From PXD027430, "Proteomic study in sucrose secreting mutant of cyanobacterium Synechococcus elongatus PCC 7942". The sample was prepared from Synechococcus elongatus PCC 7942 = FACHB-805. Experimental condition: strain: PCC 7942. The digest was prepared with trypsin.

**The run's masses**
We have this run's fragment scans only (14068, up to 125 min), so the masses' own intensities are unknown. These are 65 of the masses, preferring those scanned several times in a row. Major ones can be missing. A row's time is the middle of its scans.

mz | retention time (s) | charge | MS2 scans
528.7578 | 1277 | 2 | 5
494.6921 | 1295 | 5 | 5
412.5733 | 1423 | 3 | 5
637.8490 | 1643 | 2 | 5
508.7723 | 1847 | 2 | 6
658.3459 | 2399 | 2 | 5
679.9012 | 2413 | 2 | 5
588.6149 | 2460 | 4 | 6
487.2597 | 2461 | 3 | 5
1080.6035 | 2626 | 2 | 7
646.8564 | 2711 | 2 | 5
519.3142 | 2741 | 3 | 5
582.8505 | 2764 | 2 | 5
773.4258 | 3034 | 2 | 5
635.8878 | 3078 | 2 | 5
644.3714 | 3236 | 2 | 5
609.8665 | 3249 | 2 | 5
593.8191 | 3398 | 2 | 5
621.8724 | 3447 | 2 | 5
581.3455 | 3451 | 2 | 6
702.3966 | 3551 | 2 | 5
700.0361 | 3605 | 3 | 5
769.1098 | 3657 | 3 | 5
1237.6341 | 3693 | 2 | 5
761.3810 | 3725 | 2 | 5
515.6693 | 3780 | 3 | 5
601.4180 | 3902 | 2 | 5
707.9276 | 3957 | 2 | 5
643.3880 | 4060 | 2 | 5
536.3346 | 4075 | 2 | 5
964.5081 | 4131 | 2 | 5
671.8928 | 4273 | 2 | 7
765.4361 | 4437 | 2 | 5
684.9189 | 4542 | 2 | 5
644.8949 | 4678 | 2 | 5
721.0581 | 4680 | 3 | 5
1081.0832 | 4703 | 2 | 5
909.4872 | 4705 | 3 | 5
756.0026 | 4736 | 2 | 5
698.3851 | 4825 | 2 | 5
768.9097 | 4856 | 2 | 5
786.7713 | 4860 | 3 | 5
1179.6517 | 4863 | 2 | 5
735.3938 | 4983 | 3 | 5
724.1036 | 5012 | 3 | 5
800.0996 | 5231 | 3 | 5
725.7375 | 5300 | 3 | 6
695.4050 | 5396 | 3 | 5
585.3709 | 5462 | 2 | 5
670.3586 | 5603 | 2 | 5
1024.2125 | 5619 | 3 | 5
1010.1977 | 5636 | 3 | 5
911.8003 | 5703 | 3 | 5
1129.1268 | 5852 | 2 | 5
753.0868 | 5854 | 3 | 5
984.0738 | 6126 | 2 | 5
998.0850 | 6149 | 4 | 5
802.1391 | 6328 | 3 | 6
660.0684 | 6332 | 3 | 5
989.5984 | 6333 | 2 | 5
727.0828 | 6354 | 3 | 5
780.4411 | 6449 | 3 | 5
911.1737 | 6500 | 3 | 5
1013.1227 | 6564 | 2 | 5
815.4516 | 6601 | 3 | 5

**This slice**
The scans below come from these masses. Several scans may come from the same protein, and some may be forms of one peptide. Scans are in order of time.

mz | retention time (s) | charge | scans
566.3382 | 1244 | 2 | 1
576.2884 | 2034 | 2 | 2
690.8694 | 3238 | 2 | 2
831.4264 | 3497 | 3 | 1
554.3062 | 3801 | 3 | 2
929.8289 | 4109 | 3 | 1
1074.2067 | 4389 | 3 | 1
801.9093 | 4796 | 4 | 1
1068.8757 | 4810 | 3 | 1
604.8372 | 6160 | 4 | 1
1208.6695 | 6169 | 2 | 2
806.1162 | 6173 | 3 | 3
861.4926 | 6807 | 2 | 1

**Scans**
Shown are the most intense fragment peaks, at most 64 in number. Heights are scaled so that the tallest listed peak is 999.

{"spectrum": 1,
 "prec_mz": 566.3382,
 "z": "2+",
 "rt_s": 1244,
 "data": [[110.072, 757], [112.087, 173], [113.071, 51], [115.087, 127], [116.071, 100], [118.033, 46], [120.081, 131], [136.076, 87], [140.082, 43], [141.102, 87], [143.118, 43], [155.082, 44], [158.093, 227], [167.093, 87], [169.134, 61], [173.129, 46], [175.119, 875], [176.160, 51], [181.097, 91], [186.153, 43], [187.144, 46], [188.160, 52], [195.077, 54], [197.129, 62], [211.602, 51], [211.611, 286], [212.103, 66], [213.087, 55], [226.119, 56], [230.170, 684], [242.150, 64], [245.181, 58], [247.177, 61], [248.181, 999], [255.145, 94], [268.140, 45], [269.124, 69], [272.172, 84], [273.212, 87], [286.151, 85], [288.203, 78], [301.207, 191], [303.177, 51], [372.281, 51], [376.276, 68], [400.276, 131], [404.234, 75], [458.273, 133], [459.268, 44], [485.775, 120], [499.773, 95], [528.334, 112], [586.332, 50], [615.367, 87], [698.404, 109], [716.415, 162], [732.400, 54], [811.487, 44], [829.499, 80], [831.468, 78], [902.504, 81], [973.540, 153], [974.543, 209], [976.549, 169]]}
Identified fragments:
m/z 175.119: y(1) +R
m/z 303.177: y(2) +Q
m/z 732.400: y(6)
m/z 831.468: y(7) +V
m/z 301.207: b(1) +[+229.1629]-A
m/z 400.276: b(2) +V
m/z 528.334: b(3) +Q
m/z 615.367: b(4) +S
m/z 716.415: b(5) +T
m/z 829.499: b(6) +L
m/z 158.093: y(1)-NH3
m/z 286.151: y(2)-NH3
m/z 586.332: y(5)-H2O
m/z 698.404: b(5)-H2O
m/z 811.487: b(6)-H2O
m/z 273.212: a(1)
m/z 372.281: a(2)
m/z 112.087: R-NH3 immonium
m/z 230.170: whole tag
Putative peptide: [+229.1629]-AVQSTLQR, probability 99%

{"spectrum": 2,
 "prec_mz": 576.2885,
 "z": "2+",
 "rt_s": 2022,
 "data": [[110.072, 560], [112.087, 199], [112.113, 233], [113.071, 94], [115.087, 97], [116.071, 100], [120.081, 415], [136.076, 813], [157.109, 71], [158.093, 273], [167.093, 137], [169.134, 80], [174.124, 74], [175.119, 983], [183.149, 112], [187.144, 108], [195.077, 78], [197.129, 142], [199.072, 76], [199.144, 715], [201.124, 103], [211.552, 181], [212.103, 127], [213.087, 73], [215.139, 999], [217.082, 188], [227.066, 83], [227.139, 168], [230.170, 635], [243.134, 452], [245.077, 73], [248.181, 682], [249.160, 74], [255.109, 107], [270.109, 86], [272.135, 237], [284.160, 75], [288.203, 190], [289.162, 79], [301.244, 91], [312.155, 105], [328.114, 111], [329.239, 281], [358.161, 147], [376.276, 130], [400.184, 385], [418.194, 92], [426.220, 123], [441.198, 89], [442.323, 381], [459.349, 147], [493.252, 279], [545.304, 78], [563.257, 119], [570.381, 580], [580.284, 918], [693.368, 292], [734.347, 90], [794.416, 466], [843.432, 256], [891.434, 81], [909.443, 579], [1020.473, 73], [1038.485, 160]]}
Identified fragments:
m/z 175.119: y(1) +R
m/z 289.162: y(2) +N
m/z 493.252: y(4) +GF
m/z 580.284: y(5) +S
m/z 693.368: y(6) +I
m/z 794.416: y(7) +T
m/z 909.443: y(8) +D
m/z 1038.485: y(9) +E
m/z 243.134: b(2) +LE
m/z 358.161: b(3) +D
m/z 157.109: y(1)-H2O
m/z 158.093: y(1)-NH3
m/z 272.135: y(2)-NH3
m/z 563.257: y(5)-NH3
m/z 891.434: y(8)-H2O
m/z 1020.473: y(9)-H2O
m/z 441.198: b(4)-H2O
m/z 215.139: a(2)
m/z 199.072: internal DT-H2O
m/z 201.124: internal IS
m/z 217.082: internal DT
m/z 227.066: internal ED-H2O
m/z 245.077: internal ED
m/z 112.087: R-NH3 immonium
m/z 120.081: F immonium
Putative peptide: LEDTISGFNR, probability 99%

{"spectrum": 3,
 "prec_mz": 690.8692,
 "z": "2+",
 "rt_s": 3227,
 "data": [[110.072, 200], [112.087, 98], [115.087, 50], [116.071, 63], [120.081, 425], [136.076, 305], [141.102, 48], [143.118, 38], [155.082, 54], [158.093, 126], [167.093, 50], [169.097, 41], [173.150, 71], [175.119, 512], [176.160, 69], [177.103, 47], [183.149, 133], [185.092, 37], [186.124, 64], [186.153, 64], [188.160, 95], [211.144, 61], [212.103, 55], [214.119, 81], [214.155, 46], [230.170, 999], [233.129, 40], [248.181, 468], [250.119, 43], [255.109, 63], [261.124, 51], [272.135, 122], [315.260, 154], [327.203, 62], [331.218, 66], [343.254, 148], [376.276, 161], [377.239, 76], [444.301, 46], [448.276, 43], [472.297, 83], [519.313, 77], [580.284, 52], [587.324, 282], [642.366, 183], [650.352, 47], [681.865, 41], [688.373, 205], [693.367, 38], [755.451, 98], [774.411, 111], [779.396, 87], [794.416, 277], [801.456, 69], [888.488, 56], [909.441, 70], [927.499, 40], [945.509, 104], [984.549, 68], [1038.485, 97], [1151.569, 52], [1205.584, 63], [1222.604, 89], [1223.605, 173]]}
Against scan 2, the neutral mass is about 229.16 Da heavier. Shared peaks include scan 2's y(1), y(5), y(6), y(7), y(8) and y(9). Shifted by that mass: scan 2's b(2) to 472.297, b(3) to 587.324.
Identified fragments:
m/z 175.119: y(1) +R
m/z 580.284: y(5)
m/z 693.367: y(6) +I
m/z 794.416: y(7) +T
m/z 909.441: y(8) +D
m/z 1038.485: y(9) +E
m/z 343.254: b(1) +[+229.1629]-L
m/z 472.297: b(2) +E
m/z 587.324: b(3) +D
m/z 688.373: b(4) +T
m/z 801.456: b(5) +I
m/z 888.488: b(6) +S
m/z 945.509: b(7) +G
m/z 158.093: y(1)-NH3
m/z 272.135: y(2)-NH3
m/z 927.499: b(7)-H2O
m/z 315.260: a(1)
m/z 444.301: a(2)
m/z 681.865: p-H2O²⁺
m/z 112.087: R-NH3 immonium
m/z 120.081: F immonium
m/z 230.170: whole tag
Putative peptide: [+229.1629]-LEDTISGFNR, probability 99%

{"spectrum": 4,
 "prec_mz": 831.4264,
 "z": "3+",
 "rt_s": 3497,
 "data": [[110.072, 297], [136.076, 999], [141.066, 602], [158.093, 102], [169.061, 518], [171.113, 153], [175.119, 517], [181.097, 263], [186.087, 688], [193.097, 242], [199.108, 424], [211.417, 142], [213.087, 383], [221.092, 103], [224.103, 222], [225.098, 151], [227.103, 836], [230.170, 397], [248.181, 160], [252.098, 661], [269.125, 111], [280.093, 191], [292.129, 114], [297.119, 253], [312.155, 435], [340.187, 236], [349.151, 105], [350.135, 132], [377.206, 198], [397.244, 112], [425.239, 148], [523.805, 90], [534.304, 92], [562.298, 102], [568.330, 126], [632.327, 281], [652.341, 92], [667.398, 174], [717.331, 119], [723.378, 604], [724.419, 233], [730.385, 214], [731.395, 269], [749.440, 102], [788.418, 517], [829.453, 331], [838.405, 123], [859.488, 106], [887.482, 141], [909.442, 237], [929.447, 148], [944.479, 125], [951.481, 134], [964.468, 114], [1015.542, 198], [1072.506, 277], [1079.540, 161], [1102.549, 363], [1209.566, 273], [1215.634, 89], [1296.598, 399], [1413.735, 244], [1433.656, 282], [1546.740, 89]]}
Identified fragments:
m/z 175.119: y(1) +R
m/z 730.385: y(6)
m/z 829.453: y(7) +V
m/z 944.479: y(8) +D
m/z 1102.549: y(10) +GT
m/z 1215.634: y(11) +L
m/z 1413.735: y(13) +PT
m/z 377.206: b(1) +[+229.1629]-M[+15.9949]
m/z 632.327: b(4) +PSA
m/z 731.395: b(5) +V
m/z 788.418: b(6) +G
m/z 951.481: b(7) +Y
m/z 1079.540: b(8) +Q
m/z 158.093: y(1)-NH3
m/z 568.330: b(4)-CH4SO
m/z 667.398: b(5)-CH4SO
m/z 724.419: b(6)-CH4SO
m/z 887.482: b(7)-CH4SO
m/z 1015.542: b(8)-CH4SO
m/z 349.151: internal GYQ
m/z 136.076: Y immonium
m/z 230.170: whole tag
Putative peptide: [+229.1629]-M[+15.9949]PSAVGYQPTLGTDVGQLQER, probability 99%

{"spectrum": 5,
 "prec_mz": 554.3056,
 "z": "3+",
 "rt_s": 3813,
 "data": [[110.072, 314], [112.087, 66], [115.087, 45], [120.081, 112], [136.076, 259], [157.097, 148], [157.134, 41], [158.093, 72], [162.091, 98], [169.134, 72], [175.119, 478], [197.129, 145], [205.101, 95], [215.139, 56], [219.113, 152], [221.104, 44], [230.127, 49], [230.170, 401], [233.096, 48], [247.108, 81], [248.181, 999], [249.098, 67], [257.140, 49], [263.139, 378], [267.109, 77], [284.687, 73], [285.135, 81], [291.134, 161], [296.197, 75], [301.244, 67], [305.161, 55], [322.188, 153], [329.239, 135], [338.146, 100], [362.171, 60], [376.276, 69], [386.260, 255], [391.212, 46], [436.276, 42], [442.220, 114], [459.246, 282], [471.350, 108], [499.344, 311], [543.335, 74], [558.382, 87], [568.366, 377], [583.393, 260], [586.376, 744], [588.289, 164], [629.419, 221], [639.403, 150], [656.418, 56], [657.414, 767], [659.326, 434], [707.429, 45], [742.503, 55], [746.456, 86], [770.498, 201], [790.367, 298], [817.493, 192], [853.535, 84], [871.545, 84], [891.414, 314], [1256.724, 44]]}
Identified fragments:
m/z 175.119: y(1) +R
m/z 322.188: y(2) +F
m/z 459.246: y(3) +H
m/z 230.127: y(3)²⁺
m/z 588.289: y(4) +E
m/z 659.326: y(5) +A
m/z 790.367: y(6) +M
m/z 891.414: y(7) +T
m/z 329.239: b(1) +[+229.1629]-V
m/z 386.260: b(2) +G
m/z 499.344: b(3) +L
m/z 586.376: b(4) +S
m/z 657.414: b(5) +A
m/z 770.498: b(6) +L
m/z 871.545: b(7) +T
m/z 158.093: y(1)-NH3
m/z 305.161: y(2)-NH3
m/z 442.220: y(3)-NH3
m/z 568.366: b(4)-H2O
m/z 639.403: b(5)-H2O
m/z 853.535: b(7)-H2O
m/z 301.244: a(1)
m/z 471.350: a(3)
m/z 558.382: a(4)
m/z 629.419: a(5)
m/z 742.503: a(6)
m/z 197.129: internal LT-H2O
m/z 205.101: internal TM-CO
m/z 215.139: internal LT
m/z 233.096: internal TM
m/z 249.098: internal EH-H2O
m/z 257.140: internal HF-CO
m/z 267.109: internal EH
m/z 285.135: internal HF
m/z 338.146: internal AEH
m/z 110.072: H immonium
m/z 112.087: R-NH3 immonium
m/z 120.081: F immonium
m/z 230.170: whole tag
Putative peptide: [+229.1629]-VGLSALTMAEHFR, probability 99%

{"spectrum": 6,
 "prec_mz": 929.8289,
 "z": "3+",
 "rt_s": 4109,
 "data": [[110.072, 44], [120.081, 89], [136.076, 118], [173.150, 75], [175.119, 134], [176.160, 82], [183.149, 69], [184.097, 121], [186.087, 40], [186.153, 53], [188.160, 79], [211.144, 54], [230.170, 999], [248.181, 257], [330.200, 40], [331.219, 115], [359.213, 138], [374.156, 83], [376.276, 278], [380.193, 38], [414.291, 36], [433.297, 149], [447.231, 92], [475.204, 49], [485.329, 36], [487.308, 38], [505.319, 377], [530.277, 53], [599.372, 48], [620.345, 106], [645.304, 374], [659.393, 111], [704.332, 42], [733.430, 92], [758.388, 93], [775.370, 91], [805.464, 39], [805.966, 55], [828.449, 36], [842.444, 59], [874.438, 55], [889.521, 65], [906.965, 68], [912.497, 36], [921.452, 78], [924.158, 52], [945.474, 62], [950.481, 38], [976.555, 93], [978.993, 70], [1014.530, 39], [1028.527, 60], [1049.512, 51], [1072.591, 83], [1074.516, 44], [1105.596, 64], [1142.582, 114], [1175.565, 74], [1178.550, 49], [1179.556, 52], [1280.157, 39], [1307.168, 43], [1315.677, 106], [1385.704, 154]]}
Identified fragments:
m/z 376.276: y(1) +K[+229.1629]
m/z 505.319: y(2) +E
m/z 620.345: y(3) +D
m/z 733.430: y(4) +I
m/z 889.521: y(6) +GV
m/z 976.555: y(7) +S
m/z 1105.596: y(8) +E
m/z 805.464: y(10)²⁺ +FK[+229.1629]
m/z 359.213: b(1) +[+229.1629]-E
m/z 530.277: b(3) +GN
m/z 645.304: b(4) +D
m/z 758.388: b(5) +L
m/z 921.452: b(6) +Y
m/z 1049.512: b(7) +Q
m/z 1178.550: b(8) +E
m/z 487.308: y(2)-H2O
m/z 331.219: a(1)
m/z 924.158: p-NH3³⁺
m/z 120.081: F immonium
m/z 136.076: Y immonium
m/z 230.170: whole tag
m/z 805.966: y(10)²⁺ iso1
m/z 1179.556: b(8) iso1
Putative peptide: [+229.1629]-EGNDLYQEFK[+229.1629]ESGVIDEK[+229.1629], probability 99%

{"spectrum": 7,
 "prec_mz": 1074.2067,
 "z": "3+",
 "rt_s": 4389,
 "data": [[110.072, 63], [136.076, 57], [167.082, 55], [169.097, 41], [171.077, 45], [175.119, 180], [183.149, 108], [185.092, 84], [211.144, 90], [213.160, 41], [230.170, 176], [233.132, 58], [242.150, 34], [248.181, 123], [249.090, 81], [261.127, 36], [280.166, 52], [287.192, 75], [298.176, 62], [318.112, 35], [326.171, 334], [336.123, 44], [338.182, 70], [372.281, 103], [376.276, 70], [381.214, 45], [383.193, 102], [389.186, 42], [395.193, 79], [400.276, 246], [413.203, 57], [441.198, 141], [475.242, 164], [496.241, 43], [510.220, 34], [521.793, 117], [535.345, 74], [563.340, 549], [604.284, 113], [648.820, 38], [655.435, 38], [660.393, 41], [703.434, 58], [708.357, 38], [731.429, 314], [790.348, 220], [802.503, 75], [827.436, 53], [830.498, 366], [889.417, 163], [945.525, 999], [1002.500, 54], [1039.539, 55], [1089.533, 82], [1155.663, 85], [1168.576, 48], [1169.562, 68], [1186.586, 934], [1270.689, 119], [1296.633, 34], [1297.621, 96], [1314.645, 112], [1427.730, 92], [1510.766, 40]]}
Identified fragments:
m/z 175.119: y(1) +R
m/z 338.182: y(2) +Y
m/z 475.242: y(3) +H
m/z 604.284: y(4) +E
m/z 790.348: y(6) +GE
m/z 889.417: y(7) +V
m/z 1002.500: y(8) +I
m/z 1089.533: y(9) +S
m/z 1186.586: y(10) +P
m/z 1314.645: y(11) +Q
m/z 1427.730: y(12) +L
m/z 287.192: b(1) +[+229.1629]-G
m/z 400.276: b(2) +I
m/z 563.340: b(3) +Y
m/z 660.393: b(4) +P
m/z 731.429: b(5) +A
m/z 830.498: b(6) +V
m/z 945.525: b(7) +D
m/z 1155.663: b(9) +PL
m/z 1270.689: b(10) +D
m/z 1168.576: y(10)-H2O
m/z 1169.562: y(10)-NH3
m/z 1296.633: y(11)-H2O
m/z 1297.621: y(11)-NH3
m/z 648.820: y(11)-H2O²⁺
m/z 1510.766: y(13)-CH4SO
m/z 372.281: a(2)
m/z 535.345: a(3)
m/z 703.434: a(5)
m/z 802.503: a(6)
m/z 167.082: internal PS-H2O
m/z 169.097: internal PA
m/z 183.149: internal PL-CO
m/z 185.092: internal PS
m/z 211.144: internal PL
m/z 213.160: internal IV
m/z 233.132: internal M[+15.9949]L-CO
m/z 242.150: internal LQ
m/z 249.090: internal TM[+15.9949]
m/z 261.127: internal M[+15.9949]L
m/z 280.166: internal PSI-H2O
m/z 298.176: internal PSI
m/z 318.112: internal STM[+15.9949]-H2O
m/z 326.171: internal DPL
m/z 336.123: internal STM[+15.9949]
m/z 383.193: internal PAVD
m/z 389.186: internal M[+15.9949]LQ
m/z 413.203: internal PLDS
m/z 441.198: internal DPLD
m/z 110.072: H immonium
m/z 136.076: Y immonium
m/z 230.170: whole tag
Putative peptide: [+229.1629]-GIYPAVDPLDSTSTM[+15.9949]LQPSIVGEEHYR, probability 99%

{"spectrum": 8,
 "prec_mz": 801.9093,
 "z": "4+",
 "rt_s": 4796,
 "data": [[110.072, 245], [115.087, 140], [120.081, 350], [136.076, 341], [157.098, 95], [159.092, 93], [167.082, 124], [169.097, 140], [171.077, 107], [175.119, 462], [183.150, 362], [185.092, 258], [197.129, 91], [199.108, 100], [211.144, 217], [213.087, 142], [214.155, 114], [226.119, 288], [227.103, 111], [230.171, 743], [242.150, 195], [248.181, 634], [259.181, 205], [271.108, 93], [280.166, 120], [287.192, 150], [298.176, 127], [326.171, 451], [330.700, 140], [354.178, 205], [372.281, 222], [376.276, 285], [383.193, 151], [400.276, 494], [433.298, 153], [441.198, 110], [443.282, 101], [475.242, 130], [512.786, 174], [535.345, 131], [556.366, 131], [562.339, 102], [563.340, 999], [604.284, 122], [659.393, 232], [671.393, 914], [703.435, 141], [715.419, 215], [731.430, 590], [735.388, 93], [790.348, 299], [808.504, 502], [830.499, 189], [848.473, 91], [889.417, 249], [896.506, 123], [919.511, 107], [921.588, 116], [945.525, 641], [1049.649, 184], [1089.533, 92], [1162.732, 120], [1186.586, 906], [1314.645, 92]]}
Against scan 7, the neutral mass is about 15.99 Da lighter. Shared peaks include scan 7's y(1), y(3), y(4), y(6), y(7), y(9), y(10) and y(11).
Identified fragments:
m/z 175.119: y(1) +R
m/z 475.242: y(3) +HY
m/z 604.284: y(4) +E
m/z 790.348: y(6) +GE
m/z 889.417: y(7) +V
m/z 1089.533: y(9) +SI
m/z 1186.586: y(10) +P
m/z 1314.645: y(11) +Q
m/z 287.192: b(1) +[+229.1629]-G
m/z 400.276: b(2) +I
m/z 563.340: b(3) +Y
m/z 731.430: b(5) +PA
m/z 830.499: b(6) +V
m/z 945.525: b(7) +D
m/z 372.281: a(2)
m/z 535.345: a(3)
m/z 703.435: a(5)
m/z 280.166: internal PSI-H2O
m/z 298.176: internal PSI
m/z 326.171: internal DPL
m/z 383.193: internal PAVD
m/z 441.198: internal DPLD
m/z 110.072: H immonium
m/z 136.076: Y immonium
m/z 230.171: whole tag
Putative peptide: [+229.1629]-GIYPAVDPLDSTSTMLQPSIVGEEHYR, probability 99%

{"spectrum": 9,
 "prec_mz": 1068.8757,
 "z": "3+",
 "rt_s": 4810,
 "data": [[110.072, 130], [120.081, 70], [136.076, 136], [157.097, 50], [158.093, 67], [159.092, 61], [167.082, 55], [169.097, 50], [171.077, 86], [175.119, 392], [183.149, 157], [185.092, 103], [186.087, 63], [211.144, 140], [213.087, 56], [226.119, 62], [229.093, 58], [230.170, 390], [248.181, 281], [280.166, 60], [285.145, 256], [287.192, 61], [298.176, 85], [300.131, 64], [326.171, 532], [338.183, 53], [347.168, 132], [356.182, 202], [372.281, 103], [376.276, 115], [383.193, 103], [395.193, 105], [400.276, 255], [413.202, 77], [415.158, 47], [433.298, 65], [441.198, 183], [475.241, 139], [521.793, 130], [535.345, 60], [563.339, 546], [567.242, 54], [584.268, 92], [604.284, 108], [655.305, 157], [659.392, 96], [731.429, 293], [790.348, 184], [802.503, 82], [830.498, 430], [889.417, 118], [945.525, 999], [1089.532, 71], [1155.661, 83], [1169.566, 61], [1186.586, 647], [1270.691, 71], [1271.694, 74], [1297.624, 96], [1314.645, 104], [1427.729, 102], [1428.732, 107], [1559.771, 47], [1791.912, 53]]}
The same neutral mass as scan 8, at another charge and at about the same time. The peaks in common include that scan's y(1), y(3), y(4), y(6), y(7), y(9), y(10) and y(11).
Identified fragments:
m/z 175.119: y(1) +R
m/z 338.183: y(2) +Y
m/z 475.241: y(3) +H
m/z 604.284: y(4) +E
m/z 790.348: y(6) +GE
m/z 889.417: y(7) +V
m/z 1089.532: y(9) +SI
m/z 1186.586: y(10) +P
m/z 1314.645: y(11) +Q
m/z 1427.729: y(12) +L
m/z 287.192: b(1) +[+229.1629]-G
m/z 400.276: b(2) +I
m/z 563.339: b(3) +Y
m/z 731.429: b(5) +PA
m/z 830.498: b(6) +V
m/z 945.525: b(7) +D
m/z 1155.661: b(9) +PL
m/z 1270.691: b(10) +D
m/z 158.093: y(1)-NH3
m/z 1169.566: y(10)-NH3
m/z 1297.624: y(11)-NH3
m/z 372.281: a(2)
m/z 535.345: a(3)
m/z 802.503: a(6)
m/z 157.097: internal VG
m/z 167.082: internal PS-H2O
m/z 169.097: internal PA
m/z 183.149: internal PL-CO
m/z 185.092: internal PS
m/z 211.144: internal PL
m/z 213.087: internal DP
m/z 226.119: internal QP
m/z 280.166: internal PSI-H2O
m/z 298.176: internal PSI
m/z 326.171: internal DPL
m/z 383.193: internal PAVD
m/z 413.202: internal PLDS
m/z 441.198: internal DPLD
m/z 110.072: H immonium
m/z 136.076: Y immonium
m/z 230.170: whole tag
m/z 1271.694: b(10) iso1
m/z 1428.732: y(12) iso1
Putative peptide: [+229.1629]-GIYPAVDPLDSTSTMLQPSIVGEEHYR, probability 99%

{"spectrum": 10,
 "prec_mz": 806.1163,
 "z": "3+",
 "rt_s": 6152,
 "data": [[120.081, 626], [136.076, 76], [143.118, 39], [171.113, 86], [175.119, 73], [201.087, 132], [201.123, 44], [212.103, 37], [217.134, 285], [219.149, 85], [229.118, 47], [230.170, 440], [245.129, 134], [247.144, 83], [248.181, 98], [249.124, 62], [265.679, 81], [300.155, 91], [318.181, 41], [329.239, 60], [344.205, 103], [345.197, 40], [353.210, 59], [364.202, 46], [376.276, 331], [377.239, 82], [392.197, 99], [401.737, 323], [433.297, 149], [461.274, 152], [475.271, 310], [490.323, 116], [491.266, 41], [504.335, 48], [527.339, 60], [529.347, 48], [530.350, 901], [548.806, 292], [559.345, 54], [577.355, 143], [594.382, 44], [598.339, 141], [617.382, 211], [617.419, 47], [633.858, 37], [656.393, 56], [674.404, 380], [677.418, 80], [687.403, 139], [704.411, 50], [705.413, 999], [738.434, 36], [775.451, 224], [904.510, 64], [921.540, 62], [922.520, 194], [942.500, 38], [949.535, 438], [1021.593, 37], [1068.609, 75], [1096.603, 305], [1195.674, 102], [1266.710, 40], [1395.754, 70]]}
Identified fragments:
m/z 376.276: y(1) +K[+229.1629]
m/z 433.297: y(2) +G
m/z 530.350: y(3) +P
m/z 265.679: y(3)²⁺
m/z 617.382: y(4) +S
m/z 674.404: y(5) +G
m/z 775.451: y(6) +T
m/z 922.520: y(7) +F
m/z 1021.593: y(8) +V
m/z 377.239: b(1) +[+229.1629]-F
m/z 490.323: b(2) +L
m/z 577.355: b(3) +S
m/z 705.413: b(4) +Q
m/z 949.535: b(6) +PF
m/z 1096.603: b(7) +F
m/z 1195.674: b(8) +V
m/z 1266.710: b(9) +A
m/z 1395.754: b(10) +E
m/z 656.393: y(5)-H2O
m/z 904.510: y(7)-H2O
m/z 559.345: b(3)-H2O
m/z 687.403: b(4)-H2O
m/z 677.418: a(4)
m/z 921.540: a(6)
m/z 1068.609: a(7)
m/z 143.118: internal VA-CO
m/z 171.113: internal VA
m/z 201.087: internal AE
m/z 201.123: internal LS
m/z 217.134: internal PF-CO
m/z 219.149: internal FV-CO
m/z 229.118: internal EV
m/z 245.129: internal PF
m/z 247.144: internal FV
m/z 249.124: internal FT
m/z 300.155: internal VAE
m/z 318.181: internal FVA
m/z 392.197: internal PFF
m/z 491.266: internal PFFV
m/z 120.081: F immonium
m/z 230.170: whole tag
Putative peptide: [+229.1629]-FLSQPFFVAEVFTGSPGK[+229.1629], probability 99%

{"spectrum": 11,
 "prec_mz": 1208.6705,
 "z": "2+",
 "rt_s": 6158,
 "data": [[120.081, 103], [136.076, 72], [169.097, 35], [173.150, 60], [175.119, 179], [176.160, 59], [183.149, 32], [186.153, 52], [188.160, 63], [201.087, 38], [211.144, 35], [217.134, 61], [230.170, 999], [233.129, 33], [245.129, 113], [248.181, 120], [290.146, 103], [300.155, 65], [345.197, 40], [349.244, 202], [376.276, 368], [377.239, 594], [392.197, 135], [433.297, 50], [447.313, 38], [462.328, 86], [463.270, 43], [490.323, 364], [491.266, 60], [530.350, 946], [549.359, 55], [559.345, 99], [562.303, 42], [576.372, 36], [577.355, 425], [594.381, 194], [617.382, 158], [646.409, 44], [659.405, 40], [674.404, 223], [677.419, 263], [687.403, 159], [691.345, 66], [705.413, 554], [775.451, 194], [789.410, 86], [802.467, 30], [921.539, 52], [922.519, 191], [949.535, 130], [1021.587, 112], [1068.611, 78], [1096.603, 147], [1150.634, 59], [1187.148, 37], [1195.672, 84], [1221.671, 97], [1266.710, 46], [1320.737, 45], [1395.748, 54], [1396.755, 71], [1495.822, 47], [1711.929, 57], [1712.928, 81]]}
The same neutral mass as scan 10, in a different charge state and at about the same time. Shared peaks include that scan's y(1), y(2), y(3), y(4), y(5), y(6), y(7) and y(8).
Identified fragments:
m/z 376.276: y(1) +K[+229.1629]
m/z 433.297: y(2) +G
m/z 530.350: y(3) +P
m/z 617.382: y(4) +S
m/z 674.404: y(5) +G
m/z 775.451: y(6) +T
m/z 922.519: y(7) +F
m/z 1021.587: y(8) +V
m/z 1150.634: y(9) +E
m/z 1221.671: y(10) +A
m/z 1320.737: y(11) +V
m/z 1711.929: y(14) +PFF
m/z 377.239: b(1) +[+229.1629]-F
m/z 490.323: b(2) +L
m/z 577.355: b(3) +S
m/z 705.413: b(4) +Q
m/z 802.467: b(5) +P
m/z 949.535: b(6) +F
m/z 1096.603: b(7) +F
m/z 1195.672: b(8) +V
m/z 1266.710: b(9) +A
m/z 1395.748: b(10) +E
m/z 559.345: b(3)-H2O
m/z 687.403: b(4)-H2O
m/z 349.244: a(1)
m/z 462.328: a(2)
m/z 549.359: a(3)
m/z 677.419: a(4)
m/z 921.539: a(6)
m/z 1068.611: a(7)
m/z 201.087: internal AE
m/z 217.134: internal PF-CO
m/z 245.129: internal PF
m/z 300.155: internal VAE
m/z 392.197: internal PFF
m/z 491.266: internal PFFV
m/z 562.303: internal PFFVA
m/z 691.345: internal PFFVAE
m/z 120.081: F immonium
m/z 230.170: whole tag
m/z 1396.755: b(10) iso1
m/z 1712.928: y(14) iso1
Putative peptide: [+229.1629]-FLSQPFFVAEVFTGSPGK[+229.1629], probability 99%

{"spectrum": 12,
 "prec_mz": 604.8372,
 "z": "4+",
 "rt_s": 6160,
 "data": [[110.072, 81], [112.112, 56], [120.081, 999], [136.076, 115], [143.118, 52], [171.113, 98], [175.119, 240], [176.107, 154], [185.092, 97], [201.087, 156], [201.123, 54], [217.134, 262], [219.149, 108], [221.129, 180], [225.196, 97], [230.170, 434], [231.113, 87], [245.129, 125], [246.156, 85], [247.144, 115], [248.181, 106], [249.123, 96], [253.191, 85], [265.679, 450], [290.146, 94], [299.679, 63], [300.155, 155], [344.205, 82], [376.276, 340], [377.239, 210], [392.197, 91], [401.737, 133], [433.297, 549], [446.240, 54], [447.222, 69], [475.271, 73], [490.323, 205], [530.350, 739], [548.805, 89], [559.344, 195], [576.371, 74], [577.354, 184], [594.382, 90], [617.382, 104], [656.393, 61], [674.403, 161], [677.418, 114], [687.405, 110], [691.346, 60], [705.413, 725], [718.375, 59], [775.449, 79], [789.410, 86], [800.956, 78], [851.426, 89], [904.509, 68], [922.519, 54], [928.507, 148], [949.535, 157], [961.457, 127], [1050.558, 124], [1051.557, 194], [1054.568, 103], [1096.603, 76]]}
Same neutral mass as scan 11, at another charge and at about the same time. The peaks in common include scan 11's b(7), y(1), y(2), y(3), y(4), y(5), y(6) and y(7).
Identified fragments:
m/z 376.276: y(1) +K[+229.1629]
m/z 433.297: y(2) +G
m/z 530.350: y(3) +P
m/z 265.679: y(3)²⁺
m/z 617.382: y(4) +S
m/z 674.403: y(5) +G
m/z 775.449: y(6) +T
m/z 922.519: y(7) +F
m/z 377.239: b(1) +[+229.1629]-F
m/z 490.323: b(2) +L
m/z 577.354: b(3) +S
m/z 705.413: b(4) +Q
m/z 949.535: b(6) +PF
m/z 1096.603: b(7) +F
m/z 656.393: y(5)-H2O
m/z 904.509: y(7)-H2O
m/z 559.344: b(3)-H2O
m/z 687.405: b(4)-H2O
m/z 677.418: a(4)
m/z 143.118: internal VA-CO
m/z 171.113: internal VA
m/z 185.092: internal SP
m/z 201.087: internal AE
m/z 201.123: internal LS
m/z 217.134: internal PF-CO
m/z 219.149: internal FV-CO
m/z 221.129: internal FT-CO
m/z 231.113: internal FT-H2O
m/z 245.129: internal PF
m/z 247.144: internal FV
m/z 249.123: internal FT
m/z 300.155: internal VAE
m/z 392.197: internal PFF
m/z 447.222: internal FVAE
m/z 691.346: internal PFFVAE
m/z 120.081: F immonium
m/z 230.170: whole tag
Putative peptide: [+229.1629]-FLSQPFFVAEVFTGSPGK[+229.1629], probability 99%

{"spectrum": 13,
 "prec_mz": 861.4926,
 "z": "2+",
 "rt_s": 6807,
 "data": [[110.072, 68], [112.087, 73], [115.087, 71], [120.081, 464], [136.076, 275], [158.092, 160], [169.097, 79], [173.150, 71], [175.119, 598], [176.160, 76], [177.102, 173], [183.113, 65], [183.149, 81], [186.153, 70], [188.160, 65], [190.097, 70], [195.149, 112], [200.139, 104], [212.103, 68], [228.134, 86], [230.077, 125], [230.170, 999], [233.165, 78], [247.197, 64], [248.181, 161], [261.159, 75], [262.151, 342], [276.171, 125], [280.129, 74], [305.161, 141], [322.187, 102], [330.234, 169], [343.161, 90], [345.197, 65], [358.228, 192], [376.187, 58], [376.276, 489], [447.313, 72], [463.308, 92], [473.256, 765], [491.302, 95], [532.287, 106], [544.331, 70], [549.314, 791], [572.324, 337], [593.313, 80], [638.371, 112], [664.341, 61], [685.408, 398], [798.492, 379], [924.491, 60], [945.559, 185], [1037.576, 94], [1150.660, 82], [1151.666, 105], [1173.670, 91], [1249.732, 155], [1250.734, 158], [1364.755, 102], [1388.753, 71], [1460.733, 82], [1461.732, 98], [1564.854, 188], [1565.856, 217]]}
Identified fragments:
m/z 175.119: y(1) +R
m/z 322.187: y(2) +F
m/z 549.314: y(4) +NI
m/z 664.341: y(5) +D
m/z 924.491: y(7) +FI
m/z 1037.576: y(8) +L
m/z 1150.660: y(9) +L
m/z 1249.732: y(10) +V
m/z 1364.755: y(11) +D
m/z 358.228: b(1) +[+229.1629]-Q
m/z 473.256: b(2) +D
m/z 572.324: b(3) +V
m/z 685.408: b(4) +L
m/z 798.492: b(5) +L
m/z 945.559: b(6) +F
m/z 1173.670: b(8) +ID
m/z 158.092: y(1)-NH3
m/z 305.161: y(2)-NH3
m/z 532.287: y(4)-NH3
m/z 330.234: a(1)
m/z 544.331: a(3)
m/z 200.139: internal NI-CO
m/z 228.134: internal NI
m/z 230.077: internal DN
m/z 233.165: internal LF-CO
m/z 261.159: internal LF
m/z 343.161: internal IDN
m/z 376.187: internal FID
m/z 112.087: R-NH3 immonium
m/z 120.081: F immonium
m/z 230.170: whole tag
m/z 1151.666: y(9) iso1
m/z 1250.734: y(10) iso1
Putative peptide: [+229.1629]-QDVLLFIDNIFR, probability 99%

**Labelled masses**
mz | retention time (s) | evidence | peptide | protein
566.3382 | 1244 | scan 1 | [+229.1629]-AVQSTLQR | atpD
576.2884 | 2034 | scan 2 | LEDTISGFNR | atpD
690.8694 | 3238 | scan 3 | [+229.1629]-LEDTISGFNR | atpD
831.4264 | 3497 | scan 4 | [+229.1629]-M[+15.9949]PSAVGYQPTLGTDVGQLQER | atpD
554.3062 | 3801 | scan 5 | [+229.1629]-VGLSALTMAEHFR | atpD
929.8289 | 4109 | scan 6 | [+229.1629]-EGNDLYQEFK[+229.1629]ESGVIDEK[+229.1629] | atpD
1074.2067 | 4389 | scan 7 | [+229.1629]-GIYPAVDPLDSTSTM[+15.9949]LQPSIVGEEHYR | atpD
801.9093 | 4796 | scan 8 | [+229.1629]-GIYPAVDPLDSTSTMLQPSIVGEEHYR | atpD
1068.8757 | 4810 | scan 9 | [+229.1629]-GIYPAVDPLDSTSTMLQPSIVGEEHYR | atpD
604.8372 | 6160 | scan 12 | [+229.1629]-FLSQPFFVAEVFTGSPGK[+229.1629] | atpD
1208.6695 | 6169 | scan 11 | [+229.1629]-FLSQPFFVAEVFTGSPGK[+229.1629] | atpD
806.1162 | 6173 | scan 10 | [+229.1629]-FLSQPFFVAEVFTGSPGK[+229.1629] | atpD
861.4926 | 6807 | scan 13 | [+229.1629]-QDVLLFIDNIFR | atpD

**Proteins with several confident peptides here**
- Scans 1, 2, 3, 4, 5, 6, 7, 8, 9, 10, 11, 12 and 13: 8 peptides of ATP synthase subunit beta (atpD, Q31KS4). These scans cover residues 198-215, 239-251, 256-267, 282-302, 350-376, 380-387, 420-437 and 441-450 of its 484 residues.